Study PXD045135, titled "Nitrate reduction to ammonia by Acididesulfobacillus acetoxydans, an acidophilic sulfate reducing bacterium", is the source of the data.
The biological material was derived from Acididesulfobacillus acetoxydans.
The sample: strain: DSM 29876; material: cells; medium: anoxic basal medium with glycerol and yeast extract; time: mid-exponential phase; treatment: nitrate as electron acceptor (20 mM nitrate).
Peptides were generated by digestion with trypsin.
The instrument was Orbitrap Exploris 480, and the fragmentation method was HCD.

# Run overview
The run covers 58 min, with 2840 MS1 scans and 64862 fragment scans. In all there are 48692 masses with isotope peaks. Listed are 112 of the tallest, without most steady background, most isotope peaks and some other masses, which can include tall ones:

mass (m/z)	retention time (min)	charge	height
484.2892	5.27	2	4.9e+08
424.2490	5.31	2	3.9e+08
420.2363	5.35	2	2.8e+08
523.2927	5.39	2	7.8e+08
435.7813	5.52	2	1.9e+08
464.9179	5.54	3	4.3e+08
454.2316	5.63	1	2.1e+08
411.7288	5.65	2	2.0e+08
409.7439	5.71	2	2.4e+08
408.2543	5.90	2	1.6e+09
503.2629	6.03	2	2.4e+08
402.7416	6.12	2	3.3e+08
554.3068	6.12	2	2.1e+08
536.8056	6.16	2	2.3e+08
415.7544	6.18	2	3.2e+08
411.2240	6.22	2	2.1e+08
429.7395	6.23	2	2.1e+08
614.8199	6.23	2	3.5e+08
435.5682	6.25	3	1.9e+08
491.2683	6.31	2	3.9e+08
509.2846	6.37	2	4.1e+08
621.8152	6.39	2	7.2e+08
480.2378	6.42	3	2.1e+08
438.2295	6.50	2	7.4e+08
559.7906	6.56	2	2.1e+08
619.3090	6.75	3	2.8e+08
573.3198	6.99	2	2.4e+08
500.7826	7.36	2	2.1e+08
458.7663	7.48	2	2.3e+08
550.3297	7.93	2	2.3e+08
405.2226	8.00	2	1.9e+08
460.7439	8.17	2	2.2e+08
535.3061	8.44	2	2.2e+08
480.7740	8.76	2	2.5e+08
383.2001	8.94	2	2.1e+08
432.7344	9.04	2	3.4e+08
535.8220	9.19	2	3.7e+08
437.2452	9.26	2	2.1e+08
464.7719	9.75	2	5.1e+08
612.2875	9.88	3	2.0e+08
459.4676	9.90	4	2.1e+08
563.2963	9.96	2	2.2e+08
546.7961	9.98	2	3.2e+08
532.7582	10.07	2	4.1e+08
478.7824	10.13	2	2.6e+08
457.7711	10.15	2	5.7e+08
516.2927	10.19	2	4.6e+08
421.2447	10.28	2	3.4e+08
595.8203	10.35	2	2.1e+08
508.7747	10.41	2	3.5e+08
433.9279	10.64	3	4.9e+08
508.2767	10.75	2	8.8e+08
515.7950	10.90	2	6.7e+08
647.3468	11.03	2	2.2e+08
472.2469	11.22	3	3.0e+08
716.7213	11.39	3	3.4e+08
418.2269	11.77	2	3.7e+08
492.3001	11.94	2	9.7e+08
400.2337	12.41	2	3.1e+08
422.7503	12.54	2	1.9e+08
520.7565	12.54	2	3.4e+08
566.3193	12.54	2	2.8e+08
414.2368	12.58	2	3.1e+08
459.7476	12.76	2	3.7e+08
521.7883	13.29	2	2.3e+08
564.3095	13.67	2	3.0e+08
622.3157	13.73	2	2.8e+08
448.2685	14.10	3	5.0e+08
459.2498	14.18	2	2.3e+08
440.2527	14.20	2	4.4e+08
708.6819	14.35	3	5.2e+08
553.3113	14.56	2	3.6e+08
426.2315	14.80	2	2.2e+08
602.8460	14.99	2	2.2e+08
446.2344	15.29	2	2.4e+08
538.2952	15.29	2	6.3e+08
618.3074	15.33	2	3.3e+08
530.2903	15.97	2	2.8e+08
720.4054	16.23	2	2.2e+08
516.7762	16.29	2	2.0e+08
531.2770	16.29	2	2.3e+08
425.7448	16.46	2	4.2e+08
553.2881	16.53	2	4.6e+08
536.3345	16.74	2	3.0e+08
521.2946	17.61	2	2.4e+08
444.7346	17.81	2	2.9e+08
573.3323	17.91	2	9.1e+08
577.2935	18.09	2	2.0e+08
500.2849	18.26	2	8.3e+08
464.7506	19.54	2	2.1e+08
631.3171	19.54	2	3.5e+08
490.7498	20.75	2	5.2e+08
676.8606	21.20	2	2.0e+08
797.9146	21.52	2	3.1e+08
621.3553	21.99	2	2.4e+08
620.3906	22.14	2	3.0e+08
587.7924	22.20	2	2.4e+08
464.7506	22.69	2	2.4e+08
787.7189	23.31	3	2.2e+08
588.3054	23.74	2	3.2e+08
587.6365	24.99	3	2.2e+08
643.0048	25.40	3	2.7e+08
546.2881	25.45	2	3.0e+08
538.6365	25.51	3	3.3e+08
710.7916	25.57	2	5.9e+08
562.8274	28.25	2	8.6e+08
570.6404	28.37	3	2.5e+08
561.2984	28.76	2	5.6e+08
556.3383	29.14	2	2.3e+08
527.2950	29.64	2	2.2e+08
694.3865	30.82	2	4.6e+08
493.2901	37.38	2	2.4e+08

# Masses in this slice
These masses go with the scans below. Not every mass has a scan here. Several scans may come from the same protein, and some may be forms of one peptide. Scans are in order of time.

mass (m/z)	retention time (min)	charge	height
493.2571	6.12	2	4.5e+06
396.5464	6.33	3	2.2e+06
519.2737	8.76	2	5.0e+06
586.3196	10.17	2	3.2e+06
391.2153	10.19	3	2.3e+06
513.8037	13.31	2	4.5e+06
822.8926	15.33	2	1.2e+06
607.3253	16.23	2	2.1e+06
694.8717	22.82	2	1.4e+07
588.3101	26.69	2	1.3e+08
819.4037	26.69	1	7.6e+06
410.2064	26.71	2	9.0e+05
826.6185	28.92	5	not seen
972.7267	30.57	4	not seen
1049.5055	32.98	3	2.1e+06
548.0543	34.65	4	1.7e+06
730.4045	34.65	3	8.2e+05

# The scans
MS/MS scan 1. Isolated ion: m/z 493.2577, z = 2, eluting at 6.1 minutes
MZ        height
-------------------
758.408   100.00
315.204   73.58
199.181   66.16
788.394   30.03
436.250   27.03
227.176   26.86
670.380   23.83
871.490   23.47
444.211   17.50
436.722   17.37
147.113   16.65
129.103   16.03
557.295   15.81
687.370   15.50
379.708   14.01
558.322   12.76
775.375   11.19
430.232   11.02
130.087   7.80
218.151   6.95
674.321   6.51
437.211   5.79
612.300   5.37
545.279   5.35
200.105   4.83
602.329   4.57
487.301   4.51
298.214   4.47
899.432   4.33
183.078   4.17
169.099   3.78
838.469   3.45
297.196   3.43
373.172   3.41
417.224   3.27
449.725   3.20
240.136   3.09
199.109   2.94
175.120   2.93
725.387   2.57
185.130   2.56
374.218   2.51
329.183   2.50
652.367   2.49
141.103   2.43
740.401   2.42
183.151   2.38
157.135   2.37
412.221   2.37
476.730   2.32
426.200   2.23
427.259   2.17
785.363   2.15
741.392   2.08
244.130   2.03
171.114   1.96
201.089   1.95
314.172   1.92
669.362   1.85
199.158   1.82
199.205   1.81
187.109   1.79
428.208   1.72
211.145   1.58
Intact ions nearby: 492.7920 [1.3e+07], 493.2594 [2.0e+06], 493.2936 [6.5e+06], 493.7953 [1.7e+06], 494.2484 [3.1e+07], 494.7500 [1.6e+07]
Marked peaks:
y1 +R	175.120
y4 +GGQ	417.224
y5 +Q	545.279
y6 +E	674.321
y7 +T	775.375
y8++ +P	436.722
b2 +LP	211.145
y8-NH3++	428.208
a2	183.151
Best candidate: LPTEQGGQR
Confidence: 90%
From: Stage V sporulation protein AD (DEACI_2550, A0A8S0WGQ8)
Probably mixed in: ILAEKDPAK, charge 2, m/z 492.79; its peaks: y1 147.113, y2 218.151, b2 227.176, b3 298.214, y3 315.204, b4 427.259, y4 430.232, b6 670.380, y6 687.370, y7 758.408, b8 838.469, y8 871.490

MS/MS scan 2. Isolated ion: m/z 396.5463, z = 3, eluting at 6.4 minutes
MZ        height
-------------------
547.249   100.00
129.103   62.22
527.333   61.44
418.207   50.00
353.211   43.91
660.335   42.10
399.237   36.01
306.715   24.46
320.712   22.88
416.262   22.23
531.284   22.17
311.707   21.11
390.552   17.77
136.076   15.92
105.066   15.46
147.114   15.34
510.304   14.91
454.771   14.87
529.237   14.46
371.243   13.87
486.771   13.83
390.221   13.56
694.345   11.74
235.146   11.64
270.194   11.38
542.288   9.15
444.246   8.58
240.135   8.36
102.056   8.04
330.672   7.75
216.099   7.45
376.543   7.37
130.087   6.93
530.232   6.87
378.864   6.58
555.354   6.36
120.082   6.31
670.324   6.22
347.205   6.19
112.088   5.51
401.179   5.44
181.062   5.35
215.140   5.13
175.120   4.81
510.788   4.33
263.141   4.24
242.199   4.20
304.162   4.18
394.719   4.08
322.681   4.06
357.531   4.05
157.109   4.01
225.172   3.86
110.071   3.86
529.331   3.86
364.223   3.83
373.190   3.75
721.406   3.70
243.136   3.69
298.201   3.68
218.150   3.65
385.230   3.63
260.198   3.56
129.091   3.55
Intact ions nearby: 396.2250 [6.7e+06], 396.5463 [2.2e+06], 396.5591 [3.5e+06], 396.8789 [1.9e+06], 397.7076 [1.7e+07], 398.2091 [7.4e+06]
Marked peaks:
y1 +K	147.114
y2 +L	260.198
y5 +PPT	555.354
y8++ +NM(ox)R	486.771
b2 +SQ	216.099
y1-H2O	129.103
y1-NH3	130.087
y8-CH4SO++	454.771
y9-NH3++	542.288
imm R-NH3	112.088
Best candidate: SQNM(ox)RPPTLK
Confidence: 90%
From: Stage V sporulation protein AC (DEACI_2549, A0A8S0VXN3)
Probably mixed in: RLEKLENRE, charge 3, m/z 396.22; its peaks: b2 270.194, y2 304.162, b3 399.237, y3 418.207, b4 527.333, y4 547.249, y5 660.335

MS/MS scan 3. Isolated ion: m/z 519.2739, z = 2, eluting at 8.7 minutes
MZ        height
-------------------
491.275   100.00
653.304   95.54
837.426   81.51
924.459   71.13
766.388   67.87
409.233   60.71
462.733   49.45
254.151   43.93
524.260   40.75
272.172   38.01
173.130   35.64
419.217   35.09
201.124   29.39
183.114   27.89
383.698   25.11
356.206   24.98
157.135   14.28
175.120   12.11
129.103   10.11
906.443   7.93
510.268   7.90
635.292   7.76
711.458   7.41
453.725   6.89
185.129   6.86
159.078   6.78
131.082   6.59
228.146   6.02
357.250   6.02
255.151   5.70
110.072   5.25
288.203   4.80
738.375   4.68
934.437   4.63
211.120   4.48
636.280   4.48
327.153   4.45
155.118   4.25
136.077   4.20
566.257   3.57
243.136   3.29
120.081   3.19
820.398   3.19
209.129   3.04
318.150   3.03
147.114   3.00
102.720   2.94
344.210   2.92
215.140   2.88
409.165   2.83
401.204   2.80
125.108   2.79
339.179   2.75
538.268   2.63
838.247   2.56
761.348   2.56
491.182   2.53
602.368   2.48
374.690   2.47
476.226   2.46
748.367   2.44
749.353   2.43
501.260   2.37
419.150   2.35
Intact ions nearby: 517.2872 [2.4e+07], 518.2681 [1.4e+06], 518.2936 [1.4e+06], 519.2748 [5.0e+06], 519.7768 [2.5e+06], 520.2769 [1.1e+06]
Marked peaks:
y1 +R	175.120
y2 +P	272.172
y3 +H	409.233
y4 +D	524.260
y5 +E	653.304
y5++	327.153
y6++ +L	383.698
y7 +A	837.426
y7++	419.217
y8 +S	924.459
y8++	462.733
b2 +LS	201.124
y5-H2O	635.292
y5-NH3	636.280
y5-H2O++	318.150
y7-NH3	820.398
y8-H2O	906.443
y8-H2O++	453.725
b2-H2O	183.114
b3-H2O	254.151
b7-H2O	748.367
b7-H2O++	374.690
a2	173.130
parent-H2O++	510.268
internal SA-CO	131.082
internal AL-CO	157.135
internal SA	159.078
internal AL	185.129
internal LE-CO	215.140
internal LE	243.136
internal SALE	401.204
imm H	110.072
Best candidate: LSALEDHPR
Confidence: 99%
From: Aminotransferase class-III (DEACI_1161, A0A8S0XVT4)

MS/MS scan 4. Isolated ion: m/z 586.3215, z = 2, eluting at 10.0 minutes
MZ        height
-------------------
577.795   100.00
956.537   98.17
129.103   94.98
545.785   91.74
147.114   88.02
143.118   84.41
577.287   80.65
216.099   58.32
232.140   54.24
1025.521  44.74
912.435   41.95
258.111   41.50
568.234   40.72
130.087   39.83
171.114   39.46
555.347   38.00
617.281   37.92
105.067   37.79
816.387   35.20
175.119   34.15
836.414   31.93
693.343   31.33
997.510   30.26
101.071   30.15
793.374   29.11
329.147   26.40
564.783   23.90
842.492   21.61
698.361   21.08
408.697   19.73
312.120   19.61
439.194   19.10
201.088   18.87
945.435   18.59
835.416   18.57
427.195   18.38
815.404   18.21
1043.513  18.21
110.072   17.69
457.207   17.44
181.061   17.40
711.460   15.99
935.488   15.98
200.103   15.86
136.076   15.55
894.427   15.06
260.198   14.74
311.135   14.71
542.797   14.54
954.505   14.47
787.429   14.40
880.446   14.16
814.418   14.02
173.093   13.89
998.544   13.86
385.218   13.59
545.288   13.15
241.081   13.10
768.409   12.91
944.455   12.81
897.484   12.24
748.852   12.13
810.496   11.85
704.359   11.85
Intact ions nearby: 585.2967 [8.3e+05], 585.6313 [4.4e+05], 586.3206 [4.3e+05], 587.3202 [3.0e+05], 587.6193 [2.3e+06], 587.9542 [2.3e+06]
Compared with scan 2, the neutral mass is about 15.99 Da lighter. Recurring here: scan 2's b2, y1, y2 and y5.
Marked peaks:
y1 +K	147.114
y2 +L	260.198
y5 +PPT	555.347
y6 +R	711.460
y7 +M	842.492
y8 +N	956.537
y9++ +Q	542.797
b2 +SQ	216.099
b5 +NMR	617.281
b8 +PPT	912.435
b9 +L	1025.521
y1-H2O	129.103
y1-NH3	130.087
b7-H2O	793.374
b8-H2O	894.427
parent-NH3++	577.795
imm Q	101.071
Best candidate: SQNMRPPTLK
Confidence: 99%
From: Stage V sporulation protein AC (DEACI_2549, A0A8S0VXN3)

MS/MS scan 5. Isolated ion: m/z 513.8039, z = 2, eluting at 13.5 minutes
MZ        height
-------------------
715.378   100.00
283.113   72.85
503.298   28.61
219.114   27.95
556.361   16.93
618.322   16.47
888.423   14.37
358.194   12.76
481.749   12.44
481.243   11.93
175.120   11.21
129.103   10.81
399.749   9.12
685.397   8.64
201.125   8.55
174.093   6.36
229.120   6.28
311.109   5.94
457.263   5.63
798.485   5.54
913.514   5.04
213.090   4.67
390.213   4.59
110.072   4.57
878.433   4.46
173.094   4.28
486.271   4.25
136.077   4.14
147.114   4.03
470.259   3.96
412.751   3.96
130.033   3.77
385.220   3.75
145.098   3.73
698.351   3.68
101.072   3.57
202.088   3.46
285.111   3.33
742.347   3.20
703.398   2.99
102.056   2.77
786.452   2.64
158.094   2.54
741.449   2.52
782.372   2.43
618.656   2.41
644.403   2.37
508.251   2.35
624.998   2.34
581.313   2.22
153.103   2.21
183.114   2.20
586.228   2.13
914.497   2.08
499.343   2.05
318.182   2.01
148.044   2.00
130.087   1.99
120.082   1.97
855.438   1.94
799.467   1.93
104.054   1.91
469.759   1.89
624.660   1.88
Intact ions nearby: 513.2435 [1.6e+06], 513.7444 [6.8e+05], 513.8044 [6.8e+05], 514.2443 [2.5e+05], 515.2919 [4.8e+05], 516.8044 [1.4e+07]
Marked peaks:
y1 +R	175.120
y4 +PVK	499.343
y5 +G	556.361
y6 +E	685.397
y7 +L	798.485
y7++	399.749
y8 +D	913.514
y8++	457.263
b2 +LD	229.120
y1-NH3	158.094
a2	201.125
imm E	102.056
Best candidate: LDLEGPVKR
Confidence: 99%
From: Thioredoxin reductase (DEACI_2540, A0A8S0X5R1)
Probably mixed in: M(ox)YPDLSQR, charge 2, m/z 513.24; its peaks: b2 311.109, y3 390.213, y4 503.298, y5 618.322, y6 715.378

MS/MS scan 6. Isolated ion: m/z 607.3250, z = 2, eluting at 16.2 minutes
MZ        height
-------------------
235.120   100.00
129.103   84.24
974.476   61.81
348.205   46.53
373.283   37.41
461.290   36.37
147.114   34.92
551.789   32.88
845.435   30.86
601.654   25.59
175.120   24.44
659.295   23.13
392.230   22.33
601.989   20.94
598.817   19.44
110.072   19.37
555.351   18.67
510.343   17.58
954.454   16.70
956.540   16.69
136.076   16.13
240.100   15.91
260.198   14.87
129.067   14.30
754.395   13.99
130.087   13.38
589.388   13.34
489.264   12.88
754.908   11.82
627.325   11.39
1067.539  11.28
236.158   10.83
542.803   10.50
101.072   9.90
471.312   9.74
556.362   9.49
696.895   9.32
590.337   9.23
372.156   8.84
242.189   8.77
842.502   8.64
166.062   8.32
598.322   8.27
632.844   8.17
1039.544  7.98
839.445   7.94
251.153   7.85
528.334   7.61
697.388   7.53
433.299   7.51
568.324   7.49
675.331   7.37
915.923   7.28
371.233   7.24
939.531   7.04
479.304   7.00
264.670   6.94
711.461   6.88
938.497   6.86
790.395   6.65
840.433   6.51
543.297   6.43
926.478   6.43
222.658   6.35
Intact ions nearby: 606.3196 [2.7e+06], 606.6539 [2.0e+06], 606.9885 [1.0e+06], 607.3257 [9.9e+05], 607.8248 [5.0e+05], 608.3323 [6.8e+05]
Relative to scan 4, the neutral mass is about 42.01 Da heavier. The peaks in common include that scan's y1, y2, y5, y6, y7, y8 and y9++. Moved by the same mass: that scan's b5 to 659.295, b8 to 954.454, b9 to 1067.539.
Marked peaks:
y1 +K	147.114
y2 +L	260.198
y5 +PPT	555.351
y6 +R	711.461
y7 +M	842.502
y8 +N	956.540
y9++ +Q	542.803
b3 +(ac)-SQN	372.156
b5 +MR	659.295
b8 +PPT	954.454
b9 +L	1067.539
y1-H2O	129.103
y1-NH3	130.087
y2-H2O	242.189
b2-H2O	240.100
a9	1039.544
parent-H2O++	598.322
parent-NH3++	598.817
imm Q	101.072
Best candidate: (ac)-SQNMRPPTLK
Confidence: 99%
From: Stage V sporulation protein AC (DEACI_2549, A0A8S0VXN3)

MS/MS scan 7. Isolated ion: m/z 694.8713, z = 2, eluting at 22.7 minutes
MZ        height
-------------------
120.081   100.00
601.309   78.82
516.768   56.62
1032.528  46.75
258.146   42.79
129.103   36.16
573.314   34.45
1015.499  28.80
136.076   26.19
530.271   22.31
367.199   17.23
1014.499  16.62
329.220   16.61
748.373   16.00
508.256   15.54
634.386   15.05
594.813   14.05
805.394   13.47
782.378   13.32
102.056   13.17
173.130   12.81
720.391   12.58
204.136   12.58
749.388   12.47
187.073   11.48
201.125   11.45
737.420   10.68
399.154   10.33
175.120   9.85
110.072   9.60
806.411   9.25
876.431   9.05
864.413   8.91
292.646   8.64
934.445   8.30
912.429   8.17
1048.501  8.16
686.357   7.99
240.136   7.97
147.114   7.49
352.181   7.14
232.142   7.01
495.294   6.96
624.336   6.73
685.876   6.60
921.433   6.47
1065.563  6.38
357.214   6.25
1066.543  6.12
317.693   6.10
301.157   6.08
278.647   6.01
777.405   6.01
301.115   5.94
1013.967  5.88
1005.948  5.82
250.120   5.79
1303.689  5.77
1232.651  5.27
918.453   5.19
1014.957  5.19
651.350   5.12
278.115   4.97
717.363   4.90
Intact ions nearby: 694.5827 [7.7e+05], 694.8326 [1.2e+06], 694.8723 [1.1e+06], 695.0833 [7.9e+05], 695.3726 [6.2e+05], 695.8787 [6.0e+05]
Marked peaks:
y1 +R	175.120
y2 +G	232.142
y5 +VFR	634.386
y9	1032.528
y9++	516.768
y11++ +GV	594.813
y12++ +L	651.350
b2 +SL	201.125
b3 +G	258.146
b4 +V	357.214
y8-NH3	918.453
y9-NH3	1015.499
y9-NH3++	508.256
b3-H2O	240.136
a2	173.130
a4	329.220
parent-NH3++	686.357
internal GE	187.073
internal PGED	399.154
imm E	102.056
imm F	120.081
Best candidate: SLGVPGEDVFRGR
Confidence: 99%
From: Thioredoxin reductase (DEACI_2540, A0A8S0X5R1)
Probably mixed in: SRATNAFGENYMETHNDVLEKYGK, charge 4, m/z 694.33; its peaks: y1 147.114, y2 204.136, y3 367.199, y4 495.294, b5 530.271, b6 601.309, y5 624.336, y6 737.420, b7 748.373, b8 805.394, b9 934.445, y9 1065.563

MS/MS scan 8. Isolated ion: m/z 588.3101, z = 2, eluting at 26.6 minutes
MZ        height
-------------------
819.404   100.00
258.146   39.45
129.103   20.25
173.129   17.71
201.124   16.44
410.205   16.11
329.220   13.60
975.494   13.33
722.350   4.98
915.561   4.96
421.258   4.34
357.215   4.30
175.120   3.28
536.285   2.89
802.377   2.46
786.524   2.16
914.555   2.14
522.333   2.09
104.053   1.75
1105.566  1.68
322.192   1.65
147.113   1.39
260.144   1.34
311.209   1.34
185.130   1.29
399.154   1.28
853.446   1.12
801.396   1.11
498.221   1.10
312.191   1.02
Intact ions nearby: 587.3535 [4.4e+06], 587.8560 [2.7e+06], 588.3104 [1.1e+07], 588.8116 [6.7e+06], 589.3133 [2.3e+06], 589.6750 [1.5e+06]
Relative to scan 7, the neutral mass is about 213.12 Da lighter. Recurring here: scan 7's b2, b3, b4 and y1. Moved by the same mass, divided by the ion's charge: scan 7's y5 to 421.258 (y3 here), y9 to 819.404 (y7 here), y9++ to 410.205 (y7++ here).
Marked peaks:
y1 +R	175.120
y2 +F	322.192
y3 +V	421.258
y4 +D	536.285
y6 +GE	722.350
y7 +P	819.404
y7++	410.205
y9 +GV	975.494
b2 +SL	201.124
b3 +G	258.146
b4 +V	357.215
y7-H2O	801.396
y7-NH3	802.377
a2	173.129
a4	329.220
internal PGED	399.154
internal PGEDV	498.221
Best candidate: SLGVPGEDVFR
Confidence: 99%
From: Thioredoxin reductase (DEACI_2540, A0A8S0X5R1)

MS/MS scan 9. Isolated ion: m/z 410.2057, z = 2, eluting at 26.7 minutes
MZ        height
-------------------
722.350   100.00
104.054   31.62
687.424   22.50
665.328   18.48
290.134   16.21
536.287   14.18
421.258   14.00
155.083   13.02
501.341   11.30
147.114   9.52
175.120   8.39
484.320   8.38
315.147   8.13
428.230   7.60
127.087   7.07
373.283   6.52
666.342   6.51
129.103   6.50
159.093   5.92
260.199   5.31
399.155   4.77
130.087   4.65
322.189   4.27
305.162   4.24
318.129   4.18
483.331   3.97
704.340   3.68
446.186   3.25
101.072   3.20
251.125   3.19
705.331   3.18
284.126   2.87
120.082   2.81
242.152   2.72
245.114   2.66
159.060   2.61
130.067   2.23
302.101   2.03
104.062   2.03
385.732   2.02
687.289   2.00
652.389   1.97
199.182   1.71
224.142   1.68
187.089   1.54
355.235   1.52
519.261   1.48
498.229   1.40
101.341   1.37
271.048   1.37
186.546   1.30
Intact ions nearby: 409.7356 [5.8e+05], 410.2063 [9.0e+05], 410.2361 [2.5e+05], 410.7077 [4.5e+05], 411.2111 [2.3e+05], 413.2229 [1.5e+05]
Relative to scan 8, this peptide measures about 356.21 Da lighter. The two peak together, so the shorter may have broken off the longer in the ion source. Recurring here: that scan's y1, y2, y3, y4 and y6.
Marked peaks:
y1 +R	175.120
y2 +F	322.189
y3 +V	421.258
y4 +D	536.287
y5 +E	665.328
y6 +G	722.350
b2 +PG	155.083
b3 +E	284.126
b4 +D	399.155
y2-NH3	305.162
y4-NH3	519.261
y6-H2O	704.340
y6-NH3	705.331
a2	127.087
internal GED	302.101
imm F	120.082
Best candidate: PGEDVFR
Confidence: 99%
From: Thioredoxin reductase (DEACI_2540, A0A8S0X5R1)

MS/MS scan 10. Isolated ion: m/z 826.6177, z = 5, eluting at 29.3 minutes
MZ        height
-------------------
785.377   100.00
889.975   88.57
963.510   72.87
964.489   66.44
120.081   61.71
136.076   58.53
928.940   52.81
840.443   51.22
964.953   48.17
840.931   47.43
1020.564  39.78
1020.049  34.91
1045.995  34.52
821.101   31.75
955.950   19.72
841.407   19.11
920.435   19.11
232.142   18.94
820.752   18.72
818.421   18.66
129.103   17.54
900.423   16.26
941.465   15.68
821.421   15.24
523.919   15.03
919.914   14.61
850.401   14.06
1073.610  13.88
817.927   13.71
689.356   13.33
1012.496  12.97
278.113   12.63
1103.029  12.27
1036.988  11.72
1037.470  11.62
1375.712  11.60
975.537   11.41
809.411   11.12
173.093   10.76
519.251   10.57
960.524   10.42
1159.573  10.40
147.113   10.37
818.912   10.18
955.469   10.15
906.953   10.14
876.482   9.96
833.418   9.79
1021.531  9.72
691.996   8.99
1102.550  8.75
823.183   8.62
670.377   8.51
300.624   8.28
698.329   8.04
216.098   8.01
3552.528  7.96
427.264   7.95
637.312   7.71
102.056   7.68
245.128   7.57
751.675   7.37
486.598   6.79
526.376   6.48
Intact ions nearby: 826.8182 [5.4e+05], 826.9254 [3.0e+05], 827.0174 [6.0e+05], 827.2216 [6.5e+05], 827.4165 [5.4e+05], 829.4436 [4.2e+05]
Marked peaks:
y2 +GR	232.142
y5 +TAD	519.251
y7 +GL	689.356
y10 +AHD	1012.496
y15++	785.377
y15+++	523.919
y17++ +TE	900.423
y18++ +G	928.940
y20++ +YA	1045.995
b12++	670.377
b16++	840.443
b17++ +V	889.975
b18++ +F	963.510
b19++ +I	1020.049
y18-H2O++	919.914
y19-NH3++	955.950
y20-H2O++	1036.988
y20-NH3++	1037.470
internal TA	173.093
imm E	102.056
imm F	120.081
imm Y	136.076
Best candidate: IKNVVSGERQDLPADGVFIYAGTEPNAQFAHDGLTADGR
Confidence: 90%
From: Thioredoxin reductase (DEACI_2540, A0A8S0X5R1)

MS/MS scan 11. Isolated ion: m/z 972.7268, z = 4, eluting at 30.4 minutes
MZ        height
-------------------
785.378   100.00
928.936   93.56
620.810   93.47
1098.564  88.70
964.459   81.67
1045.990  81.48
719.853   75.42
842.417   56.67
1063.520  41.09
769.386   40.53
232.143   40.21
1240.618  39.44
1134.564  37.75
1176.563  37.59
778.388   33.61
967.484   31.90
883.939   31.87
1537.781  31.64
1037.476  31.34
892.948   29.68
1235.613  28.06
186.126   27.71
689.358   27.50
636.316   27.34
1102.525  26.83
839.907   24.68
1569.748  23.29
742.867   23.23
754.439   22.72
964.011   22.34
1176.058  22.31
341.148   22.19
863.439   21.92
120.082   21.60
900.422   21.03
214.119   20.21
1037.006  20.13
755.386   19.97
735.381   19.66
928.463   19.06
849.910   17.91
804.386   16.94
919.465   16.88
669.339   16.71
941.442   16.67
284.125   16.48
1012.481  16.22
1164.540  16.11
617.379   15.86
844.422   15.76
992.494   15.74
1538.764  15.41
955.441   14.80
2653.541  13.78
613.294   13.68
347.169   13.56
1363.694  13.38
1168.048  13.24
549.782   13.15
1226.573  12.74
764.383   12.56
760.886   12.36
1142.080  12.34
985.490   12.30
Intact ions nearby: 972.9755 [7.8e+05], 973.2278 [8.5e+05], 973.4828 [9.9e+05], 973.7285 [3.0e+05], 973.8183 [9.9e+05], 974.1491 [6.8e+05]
Against scan 10, this peptide measures about 241.17 Da lighter. The peaks in common include that scan's y2, y7, y10, y15++, y17++, y18++ and y20++. Shifted by that mass, divided by the ion's charge: scan 10's b12++ to 549.782 (b10++ here), b16++ to 719.853 (b14++ here), b17++ to 769.386 (b15++ here).
Marked peaks:
y2 +GR	232.143
y3 +D	347.169
y7	689.358
y8 +D	804.386
y9 +H	941.442
y10 +A	1012.481
y15	1569.748
y15++	785.378
y16++ +E	849.910
y17++ +T	900.422
y18++ +G	928.936
y19++ +A	964.459
y20++ +Y	1045.990
y21++ +I	1102.525
y22++ +F	1176.058
b2 +NV	214.119
b10	1098.564
b10++	549.782
b14++	719.853
b15 +V	1537.781
b15++	769.386
y19-H2O++	955.441
y20-NH3++	1037.476
a2	186.126
internal PAD	284.125
internal EPN	341.148
imm F	120.082
y22++ isotope	1176.563
Best candidate: NVVSGERQDLPADGVFIYAGTEPNAQFAHDGLTADGR
Confidence: 90%
From: Thioredoxin reductase (DEACI_2540, A0A8S0X5R1)
Probably mixed in: RLYALHEQNDPFAQTAAEQVFENAR, charge 3, m/z 973.48; its peaks: b5 617.379, y5 636.316, y6 735.381, b6 754.439, y7 863.439, y9 1063.520, y10 1134.564, y11 1235.613, b10 1240.618

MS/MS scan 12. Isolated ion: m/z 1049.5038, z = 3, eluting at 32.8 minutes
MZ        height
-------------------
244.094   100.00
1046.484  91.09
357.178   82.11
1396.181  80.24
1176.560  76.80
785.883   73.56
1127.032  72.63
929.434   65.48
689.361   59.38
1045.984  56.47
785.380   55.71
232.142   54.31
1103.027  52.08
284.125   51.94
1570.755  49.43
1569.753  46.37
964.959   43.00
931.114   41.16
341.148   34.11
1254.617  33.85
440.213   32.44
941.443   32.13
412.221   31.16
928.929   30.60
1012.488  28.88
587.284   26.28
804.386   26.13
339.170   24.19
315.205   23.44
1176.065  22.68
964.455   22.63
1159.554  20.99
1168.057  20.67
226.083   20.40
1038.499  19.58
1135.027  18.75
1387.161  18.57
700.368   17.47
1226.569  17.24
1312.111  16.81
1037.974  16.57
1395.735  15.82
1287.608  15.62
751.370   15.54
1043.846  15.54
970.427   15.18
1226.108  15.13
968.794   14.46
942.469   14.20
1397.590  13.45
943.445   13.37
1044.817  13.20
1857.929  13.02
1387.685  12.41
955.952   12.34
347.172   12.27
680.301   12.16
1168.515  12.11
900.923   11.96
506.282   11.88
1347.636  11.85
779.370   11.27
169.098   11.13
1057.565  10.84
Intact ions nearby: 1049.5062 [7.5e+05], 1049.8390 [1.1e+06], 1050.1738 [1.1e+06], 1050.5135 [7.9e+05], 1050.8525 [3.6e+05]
Compared with scan 11, this peptide measures about 741.39 Da lighter. Shared peaks include scan 11's y9, y10, y15, y15++, y18++, y19++, y20++ and y22++. Moved by the same mass: that scan's b10 to 357.178 (b3 here).
Marked peaks:
y2 +GR	232.142
y3 +D	347.172
y7	689.361
y8 +D	804.386
y9 +H	941.443
y10 +A	1012.488
y11 +F	1159.554
y12 +Q	1287.608
y15 +PNA	1569.753
y15++	785.380
y18++ +GTE	928.929
y19++ +A	964.455
y20++ +Y	1045.984
y22++ +FI	1176.065
b2 +QD	244.094
b3 +L	357.178
b9	943.445
y19-NH3++	955.952
y27-NH3++	1387.161
b2-H2O	226.083
b3-H2O	339.170
b7-NH3	680.301
b8-NH3	779.370
internal PAD	284.125
internal EPN	341.148
internal PADGV	440.213
internal PADGVF	587.284
y15++ isotope	785.883
y18++ isotope	929.434
y19++ isotope	964.959
y20++ isotope	1046.484
y15 isotope	1570.755
Best candidate: QDLPADGVFIYAGTEPNAQFAHDGLTADGR
Confidence: 99%
From: Thioredoxin reductase (DEACI_2540, A0A8S0X5R1)

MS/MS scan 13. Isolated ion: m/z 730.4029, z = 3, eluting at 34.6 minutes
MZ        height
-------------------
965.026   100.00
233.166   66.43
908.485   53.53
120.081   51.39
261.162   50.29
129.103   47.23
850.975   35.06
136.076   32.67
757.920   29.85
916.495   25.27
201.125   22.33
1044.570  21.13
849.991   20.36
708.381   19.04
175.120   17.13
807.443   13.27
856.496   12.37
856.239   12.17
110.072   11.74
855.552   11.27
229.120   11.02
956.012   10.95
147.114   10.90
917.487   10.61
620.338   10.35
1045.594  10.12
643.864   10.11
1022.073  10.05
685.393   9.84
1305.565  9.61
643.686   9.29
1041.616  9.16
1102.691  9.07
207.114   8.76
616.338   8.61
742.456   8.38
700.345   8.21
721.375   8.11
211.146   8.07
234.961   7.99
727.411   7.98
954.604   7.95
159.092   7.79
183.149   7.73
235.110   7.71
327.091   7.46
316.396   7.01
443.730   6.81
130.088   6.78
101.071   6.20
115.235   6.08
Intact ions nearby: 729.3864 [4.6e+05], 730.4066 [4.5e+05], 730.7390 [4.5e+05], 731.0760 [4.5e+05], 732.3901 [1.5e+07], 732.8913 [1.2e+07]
Marked peaks:
y1 +R	175.120
y9	916.495
y10 +K	1044.570
y12++ +EI	643.864
y13++ +E	708.381
y14++ +V	757.920
y15++ +V	807.443
y16++ +S	850.975
y17++ +D	908.485
y18++ +L	965.026
y18+++	643.686
b2 +FL	261.162
y18-H2O++	956.012
a2	233.166
internal LD-CO	201.125
internal LD	229.120
imm F	120.081
Best candidate: FLLDSVVEEIKGGDKVEGVR
Confidence: 99%
From: Thioredoxin reductase (DEACI_2540, A0A8S0X5R1)

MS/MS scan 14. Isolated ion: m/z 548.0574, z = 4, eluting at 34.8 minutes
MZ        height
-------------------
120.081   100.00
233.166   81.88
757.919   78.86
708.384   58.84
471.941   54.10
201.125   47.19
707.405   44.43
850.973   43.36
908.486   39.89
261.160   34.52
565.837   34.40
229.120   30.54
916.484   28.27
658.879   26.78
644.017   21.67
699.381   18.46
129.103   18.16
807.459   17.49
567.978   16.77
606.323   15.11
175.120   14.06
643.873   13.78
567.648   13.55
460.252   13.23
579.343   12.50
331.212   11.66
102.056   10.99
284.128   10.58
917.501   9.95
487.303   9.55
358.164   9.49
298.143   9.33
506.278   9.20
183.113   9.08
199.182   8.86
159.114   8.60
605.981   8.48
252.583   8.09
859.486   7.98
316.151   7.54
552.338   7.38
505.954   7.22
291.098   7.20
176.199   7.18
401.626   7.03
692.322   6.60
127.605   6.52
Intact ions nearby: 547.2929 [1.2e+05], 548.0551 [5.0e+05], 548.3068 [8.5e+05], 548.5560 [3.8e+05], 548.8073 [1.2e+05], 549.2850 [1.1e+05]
Same neutral mass as scan 13, at another charge and at about the same time. The peaks in common include that scan's y1, y9, y12++, y13++, y14++, y15++, y16++ and y17++.
Marked peaks:
y1 +R	175.120
y3 +GV	331.212
y4 +E	460.252
y8	859.486
y9 +G	916.484
y11++ +IK	579.343
y12++ +E	643.873
y13++ +E	708.384
y14++ +V	757.919
y15++ +V	807.459
y16++ +S	850.973
y16+++	567.648
y17++ +D	908.486
y17+++	605.981
b2 +FL	261.160
y13-H2O++	699.381
a2	233.166
internal LD-CO	201.125
internal LD	229.120
internal LDS-H2O	298.143
internal LDS	316.151
internal VEE	358.164
imm E	102.056
imm F	120.081
y16+++ isotope	567.978
Best candidate: FLLDSVVEEIKGGDKVEGVR
Confidence: 99%
From: Thioredoxin reductase (DEACI_2540, A0A8S0X5R1)

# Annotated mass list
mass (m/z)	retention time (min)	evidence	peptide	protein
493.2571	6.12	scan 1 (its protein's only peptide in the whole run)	LPTEQGGQR	Stage V sporulation protein AD (A0A8S0WGQ8) (rests on one peptide)
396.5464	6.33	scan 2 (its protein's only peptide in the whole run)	SQNM(ox)RPPTLK	Stage V sporulation protein AC (A0A8S0VXN3) (rests on one peptide)
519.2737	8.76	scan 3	LSALEDHPR	Aminotransferase class-III (A0A8S0XVT4)
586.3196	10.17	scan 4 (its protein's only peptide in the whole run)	SQNMRPPTLK	Stage V sporulation protein AC (A0A8S0VXN3) (rests on one peptide)
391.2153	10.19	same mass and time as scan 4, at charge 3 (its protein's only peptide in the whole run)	SQNMRPPTLK	Stage V sporulation protein AC (A0A8S0VXN3) (rests on one peptide)
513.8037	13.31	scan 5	LDLEGPVKR	Thioredoxin reductase (A0A8S0X5R1)
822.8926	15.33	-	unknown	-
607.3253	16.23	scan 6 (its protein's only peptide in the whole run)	(ac)-SQNMRPPTLK	Stage V sporulation protein AC (A0A8S0VXN3) (rests on one peptide)
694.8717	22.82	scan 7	SLGVPGEDVFRGR	Thioredoxin reductase (A0A8S0X5R1)
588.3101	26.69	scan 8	SLGVPGEDVFR	Thioredoxin reductase (A0A8S0X5R1)
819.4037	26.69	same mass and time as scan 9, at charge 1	PGEDVFR	Thioredoxin reductase (A0A8S0X5R1)
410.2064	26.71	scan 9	PGEDVFR	Thioredoxin reductase (A0A8S0X5R1)
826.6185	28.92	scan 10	IKNVVSGERQDLPADGVFIYAGTEPNAQFAHDGLTADGR	Thioredoxin reductase (A0A8S0X5R1)
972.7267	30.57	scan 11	NVVSGERQDLPADGVFIYAGTEPNAQFAHDGLTADGR	Thioredoxin reductase (A0A8S0X5R1)
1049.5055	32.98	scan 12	QDLPADGVFIYAGTEPNAQFAHDGLTADGR	Thioredoxin reductase (A0A8S0X5R1)
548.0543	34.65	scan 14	FLLDSVVEEIKGGDKVEGVR	Thioredoxin reductase (A0A8S0X5R1)
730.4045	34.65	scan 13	FLLDSVVEEIKGGDKVEGVR	Thioredoxin reductase (A0A8S0X5R1)

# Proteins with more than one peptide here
- Scans 5, 7, 8, 9, 10, 11, 12, 13 and 14: 8 peptides of Thioredoxin reductase (DEACI_2540, A0A8S0X5R1). These scans cover residues 83-91, 114-126 and 194-252 of its 304 residues.